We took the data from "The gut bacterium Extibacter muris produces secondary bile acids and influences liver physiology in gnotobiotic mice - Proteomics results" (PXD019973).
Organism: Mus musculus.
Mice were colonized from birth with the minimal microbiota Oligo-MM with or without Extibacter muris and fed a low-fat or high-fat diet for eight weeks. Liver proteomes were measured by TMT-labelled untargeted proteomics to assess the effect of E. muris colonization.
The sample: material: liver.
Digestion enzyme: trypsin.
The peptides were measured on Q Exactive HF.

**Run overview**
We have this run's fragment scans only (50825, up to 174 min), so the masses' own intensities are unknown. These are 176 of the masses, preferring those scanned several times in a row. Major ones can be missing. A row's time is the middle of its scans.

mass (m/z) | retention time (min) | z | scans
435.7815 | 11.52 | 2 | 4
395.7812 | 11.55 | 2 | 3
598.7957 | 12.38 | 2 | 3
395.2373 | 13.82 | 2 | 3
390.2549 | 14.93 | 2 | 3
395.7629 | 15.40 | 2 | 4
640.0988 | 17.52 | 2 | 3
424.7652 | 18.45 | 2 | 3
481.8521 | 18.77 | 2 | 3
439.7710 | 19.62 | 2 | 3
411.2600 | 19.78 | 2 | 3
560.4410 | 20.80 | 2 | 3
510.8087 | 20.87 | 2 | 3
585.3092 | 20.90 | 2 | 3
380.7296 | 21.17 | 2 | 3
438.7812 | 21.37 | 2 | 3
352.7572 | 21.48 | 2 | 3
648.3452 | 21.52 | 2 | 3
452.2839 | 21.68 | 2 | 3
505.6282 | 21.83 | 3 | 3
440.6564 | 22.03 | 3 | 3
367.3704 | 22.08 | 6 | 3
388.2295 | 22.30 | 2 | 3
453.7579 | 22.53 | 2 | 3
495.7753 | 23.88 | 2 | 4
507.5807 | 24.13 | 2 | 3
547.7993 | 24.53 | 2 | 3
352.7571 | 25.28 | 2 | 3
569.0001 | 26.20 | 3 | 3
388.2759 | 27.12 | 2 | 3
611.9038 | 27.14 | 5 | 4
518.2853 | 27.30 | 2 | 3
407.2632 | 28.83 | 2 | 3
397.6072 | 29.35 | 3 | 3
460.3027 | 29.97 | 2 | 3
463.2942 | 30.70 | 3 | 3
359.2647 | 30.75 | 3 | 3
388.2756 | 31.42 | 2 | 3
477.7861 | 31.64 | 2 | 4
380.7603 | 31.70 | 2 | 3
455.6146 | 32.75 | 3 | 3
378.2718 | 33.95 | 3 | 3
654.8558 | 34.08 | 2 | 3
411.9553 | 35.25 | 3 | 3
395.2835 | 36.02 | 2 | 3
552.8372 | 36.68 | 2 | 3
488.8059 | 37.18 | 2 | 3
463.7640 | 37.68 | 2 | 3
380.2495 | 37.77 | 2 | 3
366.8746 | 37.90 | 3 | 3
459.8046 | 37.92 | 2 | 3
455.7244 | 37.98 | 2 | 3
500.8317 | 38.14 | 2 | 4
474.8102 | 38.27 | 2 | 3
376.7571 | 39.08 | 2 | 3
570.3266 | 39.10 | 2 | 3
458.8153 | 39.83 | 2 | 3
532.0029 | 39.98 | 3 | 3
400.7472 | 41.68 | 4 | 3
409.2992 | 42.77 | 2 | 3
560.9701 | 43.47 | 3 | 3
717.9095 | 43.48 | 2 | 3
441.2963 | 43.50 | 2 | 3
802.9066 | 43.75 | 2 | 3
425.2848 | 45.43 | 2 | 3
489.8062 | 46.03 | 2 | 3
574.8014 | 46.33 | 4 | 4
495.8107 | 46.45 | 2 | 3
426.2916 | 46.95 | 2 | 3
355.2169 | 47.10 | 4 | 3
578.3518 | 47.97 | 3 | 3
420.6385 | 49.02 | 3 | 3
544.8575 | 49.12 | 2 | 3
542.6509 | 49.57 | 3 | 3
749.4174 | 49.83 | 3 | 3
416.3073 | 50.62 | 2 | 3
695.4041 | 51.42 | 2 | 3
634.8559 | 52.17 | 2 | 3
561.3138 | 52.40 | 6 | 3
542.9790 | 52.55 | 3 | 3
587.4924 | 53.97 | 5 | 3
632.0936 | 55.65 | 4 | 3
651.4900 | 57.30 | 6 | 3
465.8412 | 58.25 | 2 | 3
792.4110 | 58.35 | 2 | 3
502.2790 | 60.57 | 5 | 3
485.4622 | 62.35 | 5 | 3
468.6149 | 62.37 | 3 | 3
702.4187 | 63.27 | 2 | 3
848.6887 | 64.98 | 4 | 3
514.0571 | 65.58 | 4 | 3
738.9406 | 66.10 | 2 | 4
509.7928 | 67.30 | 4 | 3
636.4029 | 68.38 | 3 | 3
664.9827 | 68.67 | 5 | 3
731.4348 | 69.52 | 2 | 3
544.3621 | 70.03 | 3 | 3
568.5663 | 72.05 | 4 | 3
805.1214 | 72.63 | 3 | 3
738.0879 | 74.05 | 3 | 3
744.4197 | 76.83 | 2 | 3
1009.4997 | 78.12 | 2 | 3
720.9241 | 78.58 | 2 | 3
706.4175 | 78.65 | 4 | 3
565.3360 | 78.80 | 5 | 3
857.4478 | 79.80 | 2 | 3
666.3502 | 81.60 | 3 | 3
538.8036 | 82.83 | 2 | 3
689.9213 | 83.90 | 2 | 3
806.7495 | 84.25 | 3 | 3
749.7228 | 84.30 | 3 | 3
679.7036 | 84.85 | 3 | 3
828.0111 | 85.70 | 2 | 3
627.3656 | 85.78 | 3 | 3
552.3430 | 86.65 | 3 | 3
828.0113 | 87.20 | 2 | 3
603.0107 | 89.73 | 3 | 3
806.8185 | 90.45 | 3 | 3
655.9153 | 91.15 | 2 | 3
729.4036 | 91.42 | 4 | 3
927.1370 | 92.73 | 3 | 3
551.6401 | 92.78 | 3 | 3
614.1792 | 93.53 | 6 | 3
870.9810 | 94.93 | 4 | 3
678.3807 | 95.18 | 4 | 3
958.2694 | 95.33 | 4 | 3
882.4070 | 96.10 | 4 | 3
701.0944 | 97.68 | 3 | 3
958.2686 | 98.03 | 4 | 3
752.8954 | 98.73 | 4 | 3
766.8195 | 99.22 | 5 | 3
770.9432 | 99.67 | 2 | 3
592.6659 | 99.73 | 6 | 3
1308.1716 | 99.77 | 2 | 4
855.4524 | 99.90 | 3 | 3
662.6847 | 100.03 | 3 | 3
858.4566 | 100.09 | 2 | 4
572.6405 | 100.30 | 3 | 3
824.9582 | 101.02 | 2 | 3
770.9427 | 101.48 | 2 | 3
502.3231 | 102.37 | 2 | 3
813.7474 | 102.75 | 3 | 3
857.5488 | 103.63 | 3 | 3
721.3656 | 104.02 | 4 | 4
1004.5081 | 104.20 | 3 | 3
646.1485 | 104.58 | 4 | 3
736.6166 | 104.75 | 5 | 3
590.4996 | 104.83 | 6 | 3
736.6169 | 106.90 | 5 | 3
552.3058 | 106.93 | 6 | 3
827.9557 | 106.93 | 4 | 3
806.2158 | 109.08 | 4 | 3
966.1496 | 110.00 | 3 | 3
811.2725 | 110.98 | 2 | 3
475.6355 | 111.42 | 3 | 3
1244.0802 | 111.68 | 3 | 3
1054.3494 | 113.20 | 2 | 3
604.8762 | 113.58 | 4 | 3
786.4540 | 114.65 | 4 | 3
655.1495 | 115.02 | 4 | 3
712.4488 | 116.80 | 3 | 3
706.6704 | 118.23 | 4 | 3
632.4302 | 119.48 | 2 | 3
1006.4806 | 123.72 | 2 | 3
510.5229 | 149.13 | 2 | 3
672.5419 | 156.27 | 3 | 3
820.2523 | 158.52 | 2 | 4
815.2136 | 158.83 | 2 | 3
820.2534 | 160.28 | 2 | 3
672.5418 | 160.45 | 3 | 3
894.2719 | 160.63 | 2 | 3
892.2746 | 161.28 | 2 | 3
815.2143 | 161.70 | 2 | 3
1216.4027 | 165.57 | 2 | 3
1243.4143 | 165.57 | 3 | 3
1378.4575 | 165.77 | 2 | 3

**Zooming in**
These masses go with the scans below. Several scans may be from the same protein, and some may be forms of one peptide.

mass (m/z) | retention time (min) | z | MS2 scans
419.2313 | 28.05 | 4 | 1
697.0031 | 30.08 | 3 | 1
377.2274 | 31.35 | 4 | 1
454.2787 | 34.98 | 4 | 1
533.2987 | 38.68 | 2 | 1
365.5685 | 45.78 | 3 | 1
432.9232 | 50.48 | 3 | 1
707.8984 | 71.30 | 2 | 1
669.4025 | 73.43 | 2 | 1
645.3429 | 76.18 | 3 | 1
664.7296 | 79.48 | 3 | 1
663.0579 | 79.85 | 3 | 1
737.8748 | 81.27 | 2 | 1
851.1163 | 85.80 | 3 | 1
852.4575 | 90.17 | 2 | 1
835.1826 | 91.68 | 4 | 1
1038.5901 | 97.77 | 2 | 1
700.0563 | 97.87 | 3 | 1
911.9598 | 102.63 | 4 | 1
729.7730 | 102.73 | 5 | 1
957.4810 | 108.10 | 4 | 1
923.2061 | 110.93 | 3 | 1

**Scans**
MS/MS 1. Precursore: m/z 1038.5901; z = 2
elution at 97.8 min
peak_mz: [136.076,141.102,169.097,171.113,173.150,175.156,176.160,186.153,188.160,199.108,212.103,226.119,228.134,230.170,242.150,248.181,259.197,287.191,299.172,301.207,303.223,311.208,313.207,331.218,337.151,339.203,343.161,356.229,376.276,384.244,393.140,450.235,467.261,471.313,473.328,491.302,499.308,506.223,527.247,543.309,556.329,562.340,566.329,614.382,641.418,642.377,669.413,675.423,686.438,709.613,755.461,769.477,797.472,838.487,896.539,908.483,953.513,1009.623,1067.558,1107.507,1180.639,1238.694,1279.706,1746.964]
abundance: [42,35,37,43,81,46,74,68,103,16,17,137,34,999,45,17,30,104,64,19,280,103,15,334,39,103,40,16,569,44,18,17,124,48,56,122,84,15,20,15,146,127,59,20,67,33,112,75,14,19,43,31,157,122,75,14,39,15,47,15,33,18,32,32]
Proposed peptides: {"[TMT6plex]-TPAGLQVLNDYLADK[TMT6plex]": "confident, 99%"}
Fragment ions: {"376.276": "y1", "491.302": "y2", "562.340": "y3", "675.423": "y4", "838.487": "y5", "953.513": "y6", "1067.558": "y7", "1180.639": "y8", "1279.706": "y9", "331.218": "b1", "499.308": "b3", "556.329": "b4", "669.413": "b5", "797.472": "b6", "896.539": "b7", "1009.623": "b8", "1238.694": "b10", "303.223": "a1", "471.313": "a3", "641.418": "a5", "769.477": "a6", "141.102": "int(PA-CO)", "169.097": "int(PA)", "171.113": "int(GL)", "226.119": "int(PAG)", "228.134": "int(QV)", "242.150": "int(LQ)", "299.172": "int(GLQ)", "339.203": "int(PAGL)", "343.161": "int(LND)", "393.140": "int(NDY)", "467.261": "int(PAGLQ)", "506.223": "int(LNDY)", "566.329": "int(PAGLQV)", "136.076": "imm. Y", "230.170": "intact tag"}

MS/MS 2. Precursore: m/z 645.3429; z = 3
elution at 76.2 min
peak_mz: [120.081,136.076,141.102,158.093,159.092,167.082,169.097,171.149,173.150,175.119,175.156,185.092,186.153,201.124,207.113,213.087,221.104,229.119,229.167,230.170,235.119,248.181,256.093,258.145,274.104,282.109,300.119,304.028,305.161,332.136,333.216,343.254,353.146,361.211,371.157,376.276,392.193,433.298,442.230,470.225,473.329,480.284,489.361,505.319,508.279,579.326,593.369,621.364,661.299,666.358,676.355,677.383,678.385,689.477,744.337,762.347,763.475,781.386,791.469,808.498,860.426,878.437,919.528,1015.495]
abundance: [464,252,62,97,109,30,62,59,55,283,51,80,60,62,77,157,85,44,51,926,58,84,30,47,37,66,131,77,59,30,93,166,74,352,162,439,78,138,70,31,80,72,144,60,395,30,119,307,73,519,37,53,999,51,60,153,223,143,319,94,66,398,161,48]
Proposed peptides: {"[TMT6plex]-MFLGIQHPDSAVSFR": "confident, 98%"}
Fragment ions: {"175.119": "y1", "579.326": "y5", "666.358": "y6", "781.386": "y7", "878.437": "y8", "1015.495": "y9", "361.211": "b1", "508.279": "b2", "621.364": "b3", "678.385": "b4", "791.469": "b5", "919.528": "b6", "158.093": "y1-NH3", "305.161": "y2-NH3", "392.193": "y3-NH3", "860.426": "y8-H2O", "333.216": "a1", "480.284": "a2", "593.369": "a3", "763.475": "a5", "185.092": "int(PD-CO)", "213.087": "int(PD)", "235.119": "int(HP)", "256.093": "int(DSA-H2O)", "258.145": "int(SAV)", "274.104": "int(DSA)", "282.109": "int(PDS-H2O)", "300.119": "int(PDS)", "371.157": "int(PDSA)", "470.225": "int(PDSAV)", "120.081": "imm. F", "230.170": "intact tag"}

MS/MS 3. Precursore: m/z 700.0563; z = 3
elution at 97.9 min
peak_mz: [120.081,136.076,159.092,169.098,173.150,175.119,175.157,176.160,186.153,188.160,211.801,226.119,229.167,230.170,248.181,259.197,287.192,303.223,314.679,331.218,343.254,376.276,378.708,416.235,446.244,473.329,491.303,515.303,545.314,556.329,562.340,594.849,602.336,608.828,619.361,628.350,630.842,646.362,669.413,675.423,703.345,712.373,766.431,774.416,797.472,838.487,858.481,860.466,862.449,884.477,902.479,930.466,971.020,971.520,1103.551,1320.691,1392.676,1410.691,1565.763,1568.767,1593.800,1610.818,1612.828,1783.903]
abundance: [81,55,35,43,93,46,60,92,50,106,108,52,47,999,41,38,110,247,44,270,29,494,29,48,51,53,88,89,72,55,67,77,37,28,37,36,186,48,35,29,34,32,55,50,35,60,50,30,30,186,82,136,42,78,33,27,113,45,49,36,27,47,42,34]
Against scan 1, the neutral mass is about 21.98 Da heavier. Recurring here: that scan's b4, b5, b6, y1, y2, y3, y4 and y5.
Proposed peptides: {"[TMT6plex]-TPAGLQVLNDYLADK[TMT6plex] with a sodium ion in place of a proton (+21.982 Da) (unlocalised)": "probable, 90%"}
Fragment ions: {"376.276": "y1", "491.303": "y2", "562.340": "y3", "675.423": "y4", "838.487": "y5", "884.477": "y14 2+", "331.218": "b1", "556.329": "b4", "669.413": "b5", "797.472": "b6", "545.314": "y3-NH3", "303.223": "a1", "226.119": "int(PAG)", "136.076": "imm. Y", "230.170": "intact tag"}

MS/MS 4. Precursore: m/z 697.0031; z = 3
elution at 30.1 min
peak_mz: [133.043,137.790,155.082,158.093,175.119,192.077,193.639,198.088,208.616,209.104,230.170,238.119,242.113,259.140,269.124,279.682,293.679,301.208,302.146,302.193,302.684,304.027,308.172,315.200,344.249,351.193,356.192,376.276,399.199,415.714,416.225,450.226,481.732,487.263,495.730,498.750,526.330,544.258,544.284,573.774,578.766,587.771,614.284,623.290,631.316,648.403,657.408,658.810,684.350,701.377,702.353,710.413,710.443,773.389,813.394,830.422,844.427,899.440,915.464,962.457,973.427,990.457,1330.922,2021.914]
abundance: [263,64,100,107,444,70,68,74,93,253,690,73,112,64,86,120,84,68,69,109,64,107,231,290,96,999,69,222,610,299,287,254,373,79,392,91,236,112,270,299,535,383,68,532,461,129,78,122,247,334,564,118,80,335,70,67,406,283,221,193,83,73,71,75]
Proposed peptides: {"[TMT6plex]-RAEDEC[Carbamidomethyl]PSAAAASGAPGSR": "confident, 99%"}
Fragment ions: {"175.119": "y1", "416.225": "y4", "208.616": "y4 2+", "487.263": "y5", "544.284": "y6", "631.316": "y7", "702.353": "y8", "773.389": "y9", "844.427": "y10", "915.464": "y11", "193.639": "b1 2+", "293.679": "b3 2+", "701.377": "b4", "351.193": "b4 2+", "830.422": "b5", "415.714": "b5 2+", "990.457": "b6", "495.730": "b6 2+", "544.258": "b7 2+", "587.771": "b8 2+", "623.290": "b9 2+", "658.810": "b10 2+", "158.093": "y1-NH3", "302.146": "y3-NH3", "399.199": "y4-NH3", "614.284": "y7-NH3", "684.350": "b4-NH3", "813.394": "b5-NH3", "973.427": "b6-NH3", "578.766": "b8-H2O 2+", "962.457": "a6", "155.082": "int(PG)", "242.113": "int(PGS)", "133.043": "imm. C(cam)", "230.170": "intact tag"}

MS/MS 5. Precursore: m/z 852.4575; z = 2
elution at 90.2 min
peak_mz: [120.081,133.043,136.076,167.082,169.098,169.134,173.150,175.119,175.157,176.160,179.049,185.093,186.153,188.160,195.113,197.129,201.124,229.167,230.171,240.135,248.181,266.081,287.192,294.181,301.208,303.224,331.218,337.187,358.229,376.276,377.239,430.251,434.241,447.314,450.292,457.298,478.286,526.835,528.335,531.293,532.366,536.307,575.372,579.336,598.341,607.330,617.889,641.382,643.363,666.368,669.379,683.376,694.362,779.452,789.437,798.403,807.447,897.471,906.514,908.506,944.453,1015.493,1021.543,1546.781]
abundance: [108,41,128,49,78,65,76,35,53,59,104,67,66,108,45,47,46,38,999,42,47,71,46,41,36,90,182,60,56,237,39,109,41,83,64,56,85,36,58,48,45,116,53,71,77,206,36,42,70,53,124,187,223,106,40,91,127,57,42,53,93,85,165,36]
Proposed peptides: {"[TMT6plex]-TFESLVDFC[Carbamidomethyl]K[TMT6plex]": "confident, 99%"}
Fragment ions: {"376.276": "y1", "536.307": "y2", "683.376": "y3", "798.403": "y4", "897.471": "y5", "331.218": "b1", "478.286": "b2", "607.330": "b3", "694.362": "b4", "807.447": "b5", "906.514": "b6", "1021.543": "b7", "789.437": "b5-H2O", "303.224": "a1", "450.292": "a2", "579.336": "a3", "666.368": "a4", "779.452": "a5", "120.081": "imm. F", "133.043": "imm. C(cam)", "230.171": "intact tag"}

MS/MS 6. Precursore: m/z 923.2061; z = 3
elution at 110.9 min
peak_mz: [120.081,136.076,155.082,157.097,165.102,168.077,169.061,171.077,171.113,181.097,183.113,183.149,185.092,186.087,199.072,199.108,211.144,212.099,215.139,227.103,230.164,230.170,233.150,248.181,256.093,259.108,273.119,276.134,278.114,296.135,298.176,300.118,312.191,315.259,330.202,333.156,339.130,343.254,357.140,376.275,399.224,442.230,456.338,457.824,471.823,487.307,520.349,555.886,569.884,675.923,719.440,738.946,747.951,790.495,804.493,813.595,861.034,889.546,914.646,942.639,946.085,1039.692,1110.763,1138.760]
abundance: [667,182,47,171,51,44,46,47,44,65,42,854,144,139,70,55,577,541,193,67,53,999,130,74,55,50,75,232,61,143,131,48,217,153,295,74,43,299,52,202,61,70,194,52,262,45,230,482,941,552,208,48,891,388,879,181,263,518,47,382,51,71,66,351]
Proposed peptides: not identified

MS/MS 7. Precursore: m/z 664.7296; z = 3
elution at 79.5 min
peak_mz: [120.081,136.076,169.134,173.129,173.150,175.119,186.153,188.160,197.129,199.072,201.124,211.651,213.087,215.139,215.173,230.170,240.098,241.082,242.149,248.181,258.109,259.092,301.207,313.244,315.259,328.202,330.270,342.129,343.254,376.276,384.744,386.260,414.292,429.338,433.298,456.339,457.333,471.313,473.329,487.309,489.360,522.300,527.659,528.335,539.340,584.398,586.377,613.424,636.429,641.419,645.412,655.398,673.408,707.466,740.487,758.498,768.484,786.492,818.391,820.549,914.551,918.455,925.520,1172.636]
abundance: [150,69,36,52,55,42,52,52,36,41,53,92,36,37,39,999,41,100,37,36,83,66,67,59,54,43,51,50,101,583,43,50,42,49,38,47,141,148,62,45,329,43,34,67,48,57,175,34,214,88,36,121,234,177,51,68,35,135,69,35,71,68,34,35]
Proposed peptides: {"K[TMT6plex]VESLQEEIAFLK[TMT6plex]": "confident, 98%"}
Fragment ions: {"376.276": "y1", "489.360": "y2", "636.429": "y3", "707.466": "y4", "820.549": "y5", "457.333": "b2", "586.377": "b3", "673.408": "b4", "786.492": "b5", "914.551": "b6", "522.300": "b7 2+", "1172.636": "b8", "655.398": "b4-H2O", "328.202": "b4-H2O 2+", "768.484": "b5-H2O", "384.744": "b5-H2O 2+", "330.270": "a1", "429.338": "a2", "645.412": "a4", "758.498": "a5", "173.129": "int(SL-CO)", "201.124": "int(SL)", "240.098": "int(QE-H2O)", "241.082": "int(EE-H2O)", "242.149": "int(LQ)", "258.109": "int(QE)", "259.092": "int(EE)", "120.081": "imm. F", "230.170": "intact tag"}

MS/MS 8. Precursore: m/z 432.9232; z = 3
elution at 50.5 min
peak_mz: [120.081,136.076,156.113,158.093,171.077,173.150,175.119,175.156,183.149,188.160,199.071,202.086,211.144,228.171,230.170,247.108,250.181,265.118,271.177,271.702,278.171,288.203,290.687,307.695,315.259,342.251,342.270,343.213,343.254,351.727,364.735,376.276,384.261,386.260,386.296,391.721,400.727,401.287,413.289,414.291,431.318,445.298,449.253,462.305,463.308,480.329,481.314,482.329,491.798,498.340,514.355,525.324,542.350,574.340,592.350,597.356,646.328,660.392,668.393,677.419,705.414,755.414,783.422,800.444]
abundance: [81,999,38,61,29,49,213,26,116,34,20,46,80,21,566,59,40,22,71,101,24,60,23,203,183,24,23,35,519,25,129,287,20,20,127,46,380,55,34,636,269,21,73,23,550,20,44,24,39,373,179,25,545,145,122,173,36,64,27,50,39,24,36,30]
Proposed peptides: {"[TMT6plex]-LAQYESK[TMT6plex]": "confident, 99%"}
Fragment ions: {"376.276": "y1", "463.308": "y2", "592.350": "y3", "755.414": "y4", "343.254": "b1", "414.291": "b2", "542.350": "b3", "705.414": "b4", "445.298": "y2-H2O", "574.340": "y3-H2O", "525.324": "b3-NH3", "315.259": "a1", "386.296": "a2", "514.355": "a3", "677.419": "a4", "136.076": "imm. Y", "230.170": "intact tag"}

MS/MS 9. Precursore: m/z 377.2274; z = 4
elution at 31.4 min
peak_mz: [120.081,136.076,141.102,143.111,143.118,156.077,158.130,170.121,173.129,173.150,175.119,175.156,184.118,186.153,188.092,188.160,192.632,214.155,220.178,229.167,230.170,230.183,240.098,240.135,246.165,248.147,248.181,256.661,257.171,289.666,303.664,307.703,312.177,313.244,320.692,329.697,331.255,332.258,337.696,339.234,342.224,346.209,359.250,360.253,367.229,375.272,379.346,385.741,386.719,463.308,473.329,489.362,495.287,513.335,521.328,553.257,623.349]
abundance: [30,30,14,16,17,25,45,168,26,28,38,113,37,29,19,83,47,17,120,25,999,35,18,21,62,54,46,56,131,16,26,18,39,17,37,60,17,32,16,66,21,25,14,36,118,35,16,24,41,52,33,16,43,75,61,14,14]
Proposed peptides: {"[TMT6plex]-HQQLSGLHK[TMT6plex]": "probable, 90%"}
Fragment ions: {"513.335": "y2", "257.171": "y2 2+", "342.224": "y4 2+", "385.741": "y5 2+", "367.229": "b1", "184.118": "b1 2+", "495.287": "b2", "248.147": "b2 2+", "623.349": "b3", "312.177": "b3 2+", "359.250": "y1-NH3", "303.664": "b3-NH3 2+", "339.234": "a1", "230.170": "intact tag"}

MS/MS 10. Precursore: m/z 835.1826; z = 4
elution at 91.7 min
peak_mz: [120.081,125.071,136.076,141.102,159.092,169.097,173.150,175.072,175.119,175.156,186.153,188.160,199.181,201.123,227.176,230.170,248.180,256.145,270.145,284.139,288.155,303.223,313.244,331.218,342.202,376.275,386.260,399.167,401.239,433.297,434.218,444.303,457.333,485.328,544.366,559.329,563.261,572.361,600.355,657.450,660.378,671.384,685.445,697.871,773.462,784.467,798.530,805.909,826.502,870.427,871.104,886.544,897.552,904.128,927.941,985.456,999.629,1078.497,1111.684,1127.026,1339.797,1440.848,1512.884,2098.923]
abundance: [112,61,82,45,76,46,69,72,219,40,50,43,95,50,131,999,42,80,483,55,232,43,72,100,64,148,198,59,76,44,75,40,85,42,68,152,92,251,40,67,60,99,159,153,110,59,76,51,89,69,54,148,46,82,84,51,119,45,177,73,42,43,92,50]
Proposed peptides: {"SSILLDVK[TMT6plex]PWDDETDMTK[TMT6plex]LEEC[Carbamidomethyl]VR": "confident, 99%"}
Fragment ions: {"175.119": "y1", "434.218": "y3", "563.261": "y4", "697.871": "y9 2+", "805.909": "y11 2+", "870.427": "y12 2+", "927.941": "y13 2+", "985.456": "y14 2+", "1078.497": "y15 2+", "1127.026": "y16 2+", "175.072": "b2", "288.155": "b3", "401.239": "b4", "270.145": "b3-H2O", "342.202": "int(LLD)", "399.167": "int(PWD)", "572.361": "int(DVK[TMT6plex])", "685.445": "int(LDVK[TMT6plex])", "159.092": "imm. W", "230.170": "intact tag"}

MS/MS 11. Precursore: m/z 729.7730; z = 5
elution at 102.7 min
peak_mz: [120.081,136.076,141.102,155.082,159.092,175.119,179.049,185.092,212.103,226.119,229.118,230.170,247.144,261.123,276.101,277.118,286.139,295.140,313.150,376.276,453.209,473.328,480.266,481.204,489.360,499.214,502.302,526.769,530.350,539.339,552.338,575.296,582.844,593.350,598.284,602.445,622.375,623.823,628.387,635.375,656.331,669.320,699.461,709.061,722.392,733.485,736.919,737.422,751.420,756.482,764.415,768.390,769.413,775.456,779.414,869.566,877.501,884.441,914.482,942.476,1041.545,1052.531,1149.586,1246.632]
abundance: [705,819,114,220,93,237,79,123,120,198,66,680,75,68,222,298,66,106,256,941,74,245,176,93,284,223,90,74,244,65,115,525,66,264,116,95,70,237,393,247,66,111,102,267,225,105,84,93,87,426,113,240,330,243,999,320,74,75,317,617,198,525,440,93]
Proposed peptides: {"[TMT6plex]-SYIEGYVPSQADVAVFEAVSGPPPADLC[Carbamidomethyl]HALR": "probable, 90%"}
Fragment ions: {"175.119": "y1", "656.331": "y5", "769.413": "y6", "884.441": "y7", "1052.531": "y9", "526.769": "y9 2+", "1149.586": "y10", "575.296": "y10 2+", "1246.632": "y11", "623.823": "y11 2+", "480.266": "b2", "593.350": "b3", "722.392": "b4", "779.414": "b5", "942.476": "b6", "1041.545": "b7", "751.420": "a5", "914.482": "a6", "155.082": "int(GP)", "185.092": "int(PS)", "229.118": "int(DL)", "247.144": "int(VF)", "277.118": "int(FE)", "286.139": "int(ADV)", "295.140": "int(PSQ-H2O)", "313.150": "int(PSQ)", "499.214": "int(PSQAD)", "598.284": "int(PSQADV)", "120.081": "imm. F", "136.076": "imm. Y", "230.170": "intact tag"}

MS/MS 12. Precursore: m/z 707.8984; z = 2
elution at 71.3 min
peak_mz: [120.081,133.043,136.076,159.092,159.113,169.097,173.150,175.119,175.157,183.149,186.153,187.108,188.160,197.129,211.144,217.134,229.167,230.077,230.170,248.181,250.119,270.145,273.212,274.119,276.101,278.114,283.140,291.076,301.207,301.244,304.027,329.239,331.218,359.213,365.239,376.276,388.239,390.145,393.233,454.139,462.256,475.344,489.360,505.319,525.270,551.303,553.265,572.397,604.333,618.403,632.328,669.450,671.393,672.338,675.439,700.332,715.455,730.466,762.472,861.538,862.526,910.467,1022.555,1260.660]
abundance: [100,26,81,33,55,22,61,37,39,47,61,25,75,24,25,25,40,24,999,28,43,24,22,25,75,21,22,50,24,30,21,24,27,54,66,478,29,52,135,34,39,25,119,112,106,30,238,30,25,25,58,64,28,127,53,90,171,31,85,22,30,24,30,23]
Proposed peptides: {"[TMT6plex]-YC[Carbamidomethyl]FPIEK[TMT6plex]": "probable, 90%"}
Fragment ions: {"376.276": "y1", "505.319": "y2", "618.403": "y3", "715.455": "y4", "862.526": "y5", "1022.555": "y6", "393.233": "b1", "553.265": "b2", "700.332": "b3", "910.467": "b5", "365.239": "a1", "525.270": "a2", "672.338": "a3", "120.081": "imm. F", "133.043": "imm. C(cam)", "136.076": "imm. Y", "230.170": "intact tag"}

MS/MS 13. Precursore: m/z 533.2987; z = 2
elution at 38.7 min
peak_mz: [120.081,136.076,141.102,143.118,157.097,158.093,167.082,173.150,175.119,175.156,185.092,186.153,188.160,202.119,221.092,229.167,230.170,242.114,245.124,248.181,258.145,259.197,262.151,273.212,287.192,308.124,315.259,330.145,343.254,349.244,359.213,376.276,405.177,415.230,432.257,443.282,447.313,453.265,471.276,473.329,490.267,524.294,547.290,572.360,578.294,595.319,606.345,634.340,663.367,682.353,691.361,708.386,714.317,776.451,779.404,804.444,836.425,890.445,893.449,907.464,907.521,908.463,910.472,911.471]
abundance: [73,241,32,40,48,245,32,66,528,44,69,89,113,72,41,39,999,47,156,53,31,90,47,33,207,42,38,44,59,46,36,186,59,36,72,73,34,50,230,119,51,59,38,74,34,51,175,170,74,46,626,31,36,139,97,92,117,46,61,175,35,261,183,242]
Proposed peptides: {"[TMT6plex]-GPSYGLSR": "confident, 99%"}
Fragment ions: {"175.119": "y1", "262.151": "y2", "432.257": "y4", "595.319": "y5", "682.353": "y6", "779.404": "y7", "287.192": "b1", "471.276": "b3", "634.340": "b4", "691.361": "b5", "804.444": "b6", "158.093": "y1-NH3", "245.124": "y2-NH3", "415.230": "y4-NH3", "578.294": "y5-NH3", "453.265": "b3-H2O", "259.197": "a1", "443.282": "a3", "606.345": "a4", "663.367": "a5", "776.451": "a6", "524.294": "prec-H2O 2+", "157.097": "int(PS-CO)", "167.082": "int(PS-H2O)", "185.092": "int(PS)", "221.092": "int(YG)", "258.145": "int(GLS)", "308.124": "int(SYG)", "405.177": "int(PSYG)", "136.076": "imm. Y", "230.170": "intact tag"}

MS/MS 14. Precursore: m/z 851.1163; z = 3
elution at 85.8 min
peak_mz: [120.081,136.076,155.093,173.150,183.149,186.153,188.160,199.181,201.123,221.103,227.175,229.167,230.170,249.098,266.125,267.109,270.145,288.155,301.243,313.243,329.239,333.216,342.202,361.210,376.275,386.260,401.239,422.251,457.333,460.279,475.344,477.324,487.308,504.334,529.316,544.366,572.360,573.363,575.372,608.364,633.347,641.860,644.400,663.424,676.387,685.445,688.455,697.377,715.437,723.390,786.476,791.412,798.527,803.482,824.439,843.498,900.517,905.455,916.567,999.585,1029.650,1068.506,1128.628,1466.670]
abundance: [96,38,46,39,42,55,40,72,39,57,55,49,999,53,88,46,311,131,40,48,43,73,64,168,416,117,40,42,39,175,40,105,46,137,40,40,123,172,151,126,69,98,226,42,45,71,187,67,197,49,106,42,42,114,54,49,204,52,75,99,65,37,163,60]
Proposed peptides: {"SSILLDVK[TMT6plex]PWDDETDMTK[TMT6plex]": "confident, 99%"}
Fragment ions: {"376.275": "y1", "477.324": "y2", "608.364": "y3", "723.390": "y4", "824.439": "y5", "1068.506": "y7", "1466.670": "y10", "288.155": "b3", "401.239": "b4", "270.145": "b3-H2O", "342.202": "int(LLD)", "572.360": "int(DVK[TMT6plex])", "685.445": "int(LDVK[TMT6plex])", "230.170": "intact tag"}

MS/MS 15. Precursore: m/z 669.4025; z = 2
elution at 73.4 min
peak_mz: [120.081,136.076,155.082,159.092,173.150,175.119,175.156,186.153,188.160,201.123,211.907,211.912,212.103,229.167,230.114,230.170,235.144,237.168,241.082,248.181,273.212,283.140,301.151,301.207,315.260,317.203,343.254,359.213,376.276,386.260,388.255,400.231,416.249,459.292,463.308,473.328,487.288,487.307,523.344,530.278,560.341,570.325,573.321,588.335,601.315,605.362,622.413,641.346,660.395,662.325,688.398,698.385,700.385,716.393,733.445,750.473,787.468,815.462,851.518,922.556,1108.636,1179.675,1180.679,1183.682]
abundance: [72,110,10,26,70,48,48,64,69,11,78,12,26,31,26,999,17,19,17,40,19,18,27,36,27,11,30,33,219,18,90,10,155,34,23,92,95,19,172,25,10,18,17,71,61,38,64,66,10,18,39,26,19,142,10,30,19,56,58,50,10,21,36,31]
Proposed peptides: {"[TMT6plex]-WATQVFK[TMT6plex]": "confident, 99%"}
Fragment ions: {"376.276": "y1", "523.344": "y2", "622.413": "y3", "750.473": "y4", "851.518": "y5", "922.556": "y6", "416.249": "b1", "487.288": "b2", "588.335": "b3", "716.393": "b4", "815.462": "b5", "733.445": "y4-NH3", "570.325": "b3-H2O", "698.385": "b4-H2O", "388.255": "a1", "459.292": "a2", "560.341": "a3", "688.398": "a4", "787.468": "a5", "660.395": "prec-H2O 2+", "283.140": "int(ATQ-H2O)", "301.151": "int(ATQ)", "120.081": "imm. F", "159.092": "imm. W", "230.170": "intact tag"}

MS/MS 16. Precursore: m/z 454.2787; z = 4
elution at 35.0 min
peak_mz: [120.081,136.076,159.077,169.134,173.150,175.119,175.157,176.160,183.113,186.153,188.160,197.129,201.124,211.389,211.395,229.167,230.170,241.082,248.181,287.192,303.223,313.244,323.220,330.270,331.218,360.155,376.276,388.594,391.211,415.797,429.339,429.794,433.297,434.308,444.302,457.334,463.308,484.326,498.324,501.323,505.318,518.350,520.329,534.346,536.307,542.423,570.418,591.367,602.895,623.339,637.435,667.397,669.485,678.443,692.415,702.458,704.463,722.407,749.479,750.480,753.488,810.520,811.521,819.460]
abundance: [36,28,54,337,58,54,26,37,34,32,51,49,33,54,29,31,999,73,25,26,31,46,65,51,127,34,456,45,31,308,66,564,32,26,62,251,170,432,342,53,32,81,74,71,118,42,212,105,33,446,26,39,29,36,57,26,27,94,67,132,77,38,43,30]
Proposed peptides: {"[TMT6plex]-TLGK[TMT6plex]HPVSC[Carbamidomethyl]K[TMT6plex]": "confident, 99%"}
Fragment ions: {"376.276": "y1", "536.307": "y2", "623.339": "y3", "722.407": "y4", "819.460": "y5", "331.218": "b1", "444.302": "b2", "501.323": "b3", "429.794": "b4 2+", "498.324": "b5 2+", "303.223": "a1", "230.170": "intact tag"}

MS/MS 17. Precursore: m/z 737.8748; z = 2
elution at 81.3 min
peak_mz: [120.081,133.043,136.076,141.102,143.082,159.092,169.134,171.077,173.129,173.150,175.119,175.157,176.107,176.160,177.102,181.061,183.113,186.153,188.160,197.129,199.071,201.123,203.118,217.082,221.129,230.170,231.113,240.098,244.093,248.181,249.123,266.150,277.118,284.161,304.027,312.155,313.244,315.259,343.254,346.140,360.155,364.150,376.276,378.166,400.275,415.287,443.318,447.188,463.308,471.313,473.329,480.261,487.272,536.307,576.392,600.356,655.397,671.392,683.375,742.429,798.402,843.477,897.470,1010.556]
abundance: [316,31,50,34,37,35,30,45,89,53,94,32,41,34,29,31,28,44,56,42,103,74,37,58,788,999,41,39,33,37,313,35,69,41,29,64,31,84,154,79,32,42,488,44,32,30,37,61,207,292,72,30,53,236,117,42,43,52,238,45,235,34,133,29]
Against scan 5, the neutral mass is about 229.17 Da lighter. The peaks in common include scan 5's y1, y2, y3, y4 and y5. Moved by the same mass: that scan's b2 to 249.123, b3 to 378.166.
Proposed peptides: {"TFESLVDFC[Carbamidomethyl]K[TMT6plex]": "confident, 99%"}
Fragment ions: {"376.276": "y1", "536.307": "y2", "683.375": "y3", "798.402": "y4", "897.470": "y5", "1010.556": "y6", "249.123": "b2", "378.166": "b3", "231.113": "b2-H2O", "360.155": "b3-H2O", "447.188": "b4-H2O", "221.129": "a2", "173.129": "int(SL-CO)", "183.113": "int(SL-H2O)", "199.071": "int(ES-H2O)", "201.123": "int(SL)", "217.082": "int(ES)", "277.118": "int(FE)", "346.140": "int(FES-H2O)", "364.150": "int(FES)", "120.081": "imm. F", "133.043": "imm. C(cam)", "230.170": "intact tag"}

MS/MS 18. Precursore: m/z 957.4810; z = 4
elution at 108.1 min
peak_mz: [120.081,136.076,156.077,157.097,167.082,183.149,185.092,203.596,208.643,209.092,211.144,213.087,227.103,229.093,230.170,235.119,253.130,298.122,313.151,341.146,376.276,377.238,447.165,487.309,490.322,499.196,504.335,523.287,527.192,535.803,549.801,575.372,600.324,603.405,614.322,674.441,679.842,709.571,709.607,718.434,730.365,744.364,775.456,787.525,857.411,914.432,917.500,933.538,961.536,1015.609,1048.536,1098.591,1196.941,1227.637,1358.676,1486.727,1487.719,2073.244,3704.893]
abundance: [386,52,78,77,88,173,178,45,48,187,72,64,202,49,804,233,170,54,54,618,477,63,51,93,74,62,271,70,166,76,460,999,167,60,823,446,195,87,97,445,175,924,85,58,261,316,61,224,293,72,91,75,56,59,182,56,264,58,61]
Proposed peptides: {"[TMT6plex]-FILDGWHEMEPENPLFQPSPSMNNLVAQK[TMT6plex]": "probable, 90%"}
Fragment ions: {"376.276": "y1", "504.335": "y2", "575.372": "y3", "674.441": "y4", "787.525": "y5", "1015.609": "y7", "377.238": "b1", "490.322": "b2", "603.405": "b3", "718.434": "b4", "775.456": "b5", "961.536": "b6", "1098.591": "b7", "549.801": "b7 2+", "1227.637": "b8", "614.322": "b8 2+", "1358.676": "b9", "679.842": "b9 2+", "1487.719": "b10", "744.364": "b10 2+", "857.411": "b12 2+", "914.432": "b13 2+", "487.309": "y2-NH3", "933.538": "a6", "157.097": "int(PS-CO)", "167.082": "int(PS-H2O)", "183.149": "int(PL-CO)", "185.092": "int(PS)", "209.092": "int(EP-H2O)", "211.144": "int(PL)", "227.103": "int(EP)", "229.093": "int(NN)", "313.151": "int(QPS)", "341.146": "int(PEN)", "447.165": "int(SMNN)", "527.192": "int(HEME)", "120.081": "imm. F", "230.170": "intact tag"}

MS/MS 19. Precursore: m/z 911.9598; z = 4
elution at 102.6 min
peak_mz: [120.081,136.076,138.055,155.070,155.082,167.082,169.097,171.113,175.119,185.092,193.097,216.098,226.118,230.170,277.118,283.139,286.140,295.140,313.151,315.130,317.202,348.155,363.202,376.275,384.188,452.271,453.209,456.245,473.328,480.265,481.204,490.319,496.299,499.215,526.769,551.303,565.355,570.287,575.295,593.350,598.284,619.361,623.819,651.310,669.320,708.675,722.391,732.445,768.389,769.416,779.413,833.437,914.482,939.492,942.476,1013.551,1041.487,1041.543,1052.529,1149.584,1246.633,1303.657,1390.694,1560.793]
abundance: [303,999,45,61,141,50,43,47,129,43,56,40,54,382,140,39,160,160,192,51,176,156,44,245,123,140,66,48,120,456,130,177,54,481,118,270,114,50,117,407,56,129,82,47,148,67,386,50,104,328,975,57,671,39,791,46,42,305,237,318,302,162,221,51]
The same neutral mass as scan 11, at another charge and at about the same time. Shared peaks include that scan's y1, y6, y9, y9 2+, y10, y10 2+, y11 and y11 2+.
Proposed peptides: {"[TMT6plex]-SYIEGYVPSQADVAVFEAVSGPPPADLC[Carbamidomethyl]HALR": "confident, 99%"}
Fragment ions: {"175.119": "y1", "496.299": "y4", "769.416": "y6", "1052.529": "y9", "526.769": "y9 2+", "1149.584": "y10", "575.295": "y10 2+", "1246.633": "y11", "623.819": "y11 2+", "1303.657": "y12", "1390.694": "y13", "1560.793": "y15", "317.202": "b1", "480.265": "b2", "593.350": "b3", "722.391": "b4", "779.413": "b5", "942.476": "b6", "1041.543": "b7", "452.271": "a2", "565.355": "a3", "914.482": "a6", "1013.551": "a7", "155.082": "int(GP)", "167.082": "int(PS-H2O)", "169.097": "int(PA)", "171.113": "int(VA)", "185.092": "int(PS)", "216.098": "int(SQ)", "277.118": "int(FE)", "286.140": "int(ADV)", "295.140": "int(PSQ-H2O)", "313.151": "int(PSQ)", "315.130": "int(QAD)", "348.155": "int(FEA)", "363.202": "int(PPPA)", "384.188": "int(PSQA)", "499.215": "int(PSQAD)", "598.284": "int(PSQADV)", "120.081": "imm. F", "136.076": "imm. Y", "230.170": "intact tag"}

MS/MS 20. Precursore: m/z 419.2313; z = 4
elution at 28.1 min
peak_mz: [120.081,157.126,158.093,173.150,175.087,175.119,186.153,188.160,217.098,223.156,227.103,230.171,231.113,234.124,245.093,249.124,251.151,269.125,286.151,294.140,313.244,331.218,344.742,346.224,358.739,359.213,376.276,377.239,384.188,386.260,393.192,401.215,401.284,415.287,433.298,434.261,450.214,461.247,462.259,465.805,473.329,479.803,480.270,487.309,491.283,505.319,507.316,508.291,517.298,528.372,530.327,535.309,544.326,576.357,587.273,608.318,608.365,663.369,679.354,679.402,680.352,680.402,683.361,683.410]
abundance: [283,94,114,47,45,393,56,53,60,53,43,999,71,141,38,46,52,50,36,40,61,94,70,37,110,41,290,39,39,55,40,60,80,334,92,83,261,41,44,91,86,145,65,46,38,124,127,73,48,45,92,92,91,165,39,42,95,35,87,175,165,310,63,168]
Proposed peptides: {"[TMT6plex]-EK[TMT6plex]IEEHGSMR": "confident, 99%"}
Fragment ions: {"175.119": "y1", "393.192": "y3", "450.214": "y4", "587.273": "y5", "294.140": "y5 2+", "359.213": "b1", "358.739": "b2 2+", "479.803": "b4 2+", "544.326": "b5 2+", "158.093": "y1-NH3", "217.098": "y4-NH3 2+", "331.218": "a1", "230.171": "intact tag"}

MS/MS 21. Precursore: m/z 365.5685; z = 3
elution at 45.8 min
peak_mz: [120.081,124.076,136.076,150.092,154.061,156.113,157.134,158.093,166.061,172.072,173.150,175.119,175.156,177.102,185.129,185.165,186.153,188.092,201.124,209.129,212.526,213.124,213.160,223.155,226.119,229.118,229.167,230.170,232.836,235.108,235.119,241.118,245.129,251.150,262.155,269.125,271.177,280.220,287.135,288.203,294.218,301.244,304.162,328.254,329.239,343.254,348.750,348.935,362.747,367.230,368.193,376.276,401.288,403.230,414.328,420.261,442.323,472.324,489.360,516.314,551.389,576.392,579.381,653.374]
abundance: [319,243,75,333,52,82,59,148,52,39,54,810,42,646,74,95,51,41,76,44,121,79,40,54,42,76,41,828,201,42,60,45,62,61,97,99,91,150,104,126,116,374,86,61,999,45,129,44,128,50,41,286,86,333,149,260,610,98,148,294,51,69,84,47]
Proposed peptides: {"[TMT6plex]-VIHLVER": "confident, 99%"}
Fragment ions: {"175.119": "y1", "304.162": "y2", "403.230": "y3", "516.314": "y4", "653.374": "y5", "329.239": "b1", "442.323": "b2", "579.381": "b3", "158.093": "y1-NH3", "287.135": "y2-NH3", "301.244": "a1", "414.328": "a2", "551.389": "a3", "230.170": "intact tag"}

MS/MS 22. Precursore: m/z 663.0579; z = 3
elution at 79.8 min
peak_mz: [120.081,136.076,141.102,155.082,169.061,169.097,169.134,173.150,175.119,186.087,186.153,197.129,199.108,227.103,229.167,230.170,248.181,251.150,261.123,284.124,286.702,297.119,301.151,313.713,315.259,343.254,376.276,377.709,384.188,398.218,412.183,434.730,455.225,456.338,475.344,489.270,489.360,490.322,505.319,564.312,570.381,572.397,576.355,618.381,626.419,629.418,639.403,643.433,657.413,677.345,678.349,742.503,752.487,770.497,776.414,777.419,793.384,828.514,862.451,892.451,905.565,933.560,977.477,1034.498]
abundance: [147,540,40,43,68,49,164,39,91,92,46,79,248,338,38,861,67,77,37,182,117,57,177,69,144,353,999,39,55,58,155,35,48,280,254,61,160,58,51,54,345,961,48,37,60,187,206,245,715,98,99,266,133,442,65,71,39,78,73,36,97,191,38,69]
Proposed peptides: {"[TMT6plex]-LINSLYPEGQAPVK[TMT6plex]": "confident, 99%"}
Fragment ions: {"376.276": "y1", "475.344": "y2", "572.397": "y3", "286.702": "y3 2+", "643.433": "y4", "828.514": "y6", "343.254": "b1", "456.338": "b2", "570.381": "b3", "657.413": "b4", "770.497": "b5", "933.560": "b6", "639.403": "b4-H2O", "752.487": "b5-H2O", "315.259": "a1", "629.418": "a4", "742.503": "a5", "905.565": "a6", "141.102": "int(AP-CO)", "169.097": "int(AP)", "169.134": "int(PV-CO)", "186.087": "int(GQ)", "197.129": "int(PV)", "199.108": "int(PE-CO)", "227.103": "int(PE)", "261.123": "int(YP)", "284.124": "int(PEG)", "412.183": "int(PEGQ)", "136.076": "imm. Y", "230.170": "intact tag"}

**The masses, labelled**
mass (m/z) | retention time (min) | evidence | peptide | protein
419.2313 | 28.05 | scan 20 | [TMT6plex]-EK[TMT6plex]IEEHGSMR | Mup20 (or a close relative)
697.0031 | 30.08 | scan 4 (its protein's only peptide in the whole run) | [TMT6plex]-RAEDEC[Carbamidomethyl]PSAAAASGAPGSR | Pawr (rests on one peptide)
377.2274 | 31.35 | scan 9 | [TMT6plex]-HQQLSGLHK[TMT6plex] | Rbm10
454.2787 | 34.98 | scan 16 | [TMT6plex]-TLGK[TMT6plex]HPVSC[Carbamidomethyl]K[TMT6plex] | Hadh
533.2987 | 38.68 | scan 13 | [TMT6plex]-GPSYGLSR | Tagln2 (or a close relative)
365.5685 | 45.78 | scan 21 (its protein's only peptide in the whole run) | [TMT6plex]-VIHLVER | Bag6 (rests on one peptide)
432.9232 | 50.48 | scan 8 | [TMT6plex]-LAQYESK[TMT6plex] | Eef1b
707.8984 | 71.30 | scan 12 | [TMT6plex]-YC[Carbamidomethyl]FPIEK[TMT6plex] | Baat
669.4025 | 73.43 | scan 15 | [TMT6plex]-WATQVFK[TMT6plex] | Fmo5 (or a close relative)
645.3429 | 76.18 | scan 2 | [TMT6plex]-MFLGIQHPDSAVSFR | Cyp7b1
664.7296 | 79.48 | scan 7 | K[TMT6plex]VESLQEEIAFLK[TMT6plex] | Vim
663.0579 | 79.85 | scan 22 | [TMT6plex]-LINSLYPEGQAPVK[TMT6plex] | Tagln2
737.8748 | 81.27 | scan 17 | TFESLVDFC[Carbamidomethyl]K[TMT6plex] | Hadh
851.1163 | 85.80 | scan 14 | SSILLDVK[TMT6plex]PWDDETDMTK[TMT6plex] | Eef1b
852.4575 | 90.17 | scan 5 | [TMT6plex]-TFESLVDFC[Carbamidomethyl]K[TMT6plex] | Hadh
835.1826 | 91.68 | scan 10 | SSILLDVK[TMT6plex]PWDDETDMTK[TMT6plex]LEEC[Carbamidomethyl]VR | Eef1b
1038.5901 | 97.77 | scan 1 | [TMT6plex]-TPAGLQVLNDYLADK[TMT6plex] | Eef1b
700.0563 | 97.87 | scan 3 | [TMT6plex]-TPAGLQVLNDYLADK[TMT6plex] with a sodium ion in place of a proton (+21.982 Da) (unlocalised) | Eef1b
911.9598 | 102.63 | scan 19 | [TMT6plex]-SYIEGYVPSQADVAVFEAVSGPPPADLC[Carbamidomethyl]HALR | Eef1b
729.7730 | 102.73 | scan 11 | [TMT6plex]-SYIEGYVPSQADVAVFEAVSGPPPADLC[Carbamidomethyl]HALR | Eef1b
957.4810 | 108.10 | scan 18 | [TMT6plex]-FILDGWHEMEPENPLFQPSPSMNNLVAQK[TMT6plex] | Hadh
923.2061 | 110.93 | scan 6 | not assigned | -

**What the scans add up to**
- Scans 1, 3, 8, 10, 11, 14 and 19: 5 peptides of Elongation factor 1-beta (Eef1b, O70251). These scans cover residues 8-54, 123-129 and 140-163 of its 225 residues.
- Scans 5, 16, 17 and 18: 3 peptides of Hydroxyacyl-coenzyme A dehydrogenase, mitochondrial (Hadh, Q61425). These scans cover residues 193-212 and 272-300 of its 314 residues.
- Scans 13 and 22: 2 peptides of Transgelin-2 (Tagln2, Q9WVA4). These scans cover residues 5-12 and 65-78 of its 199 residues. 1 of the peptides could also come from a close relative.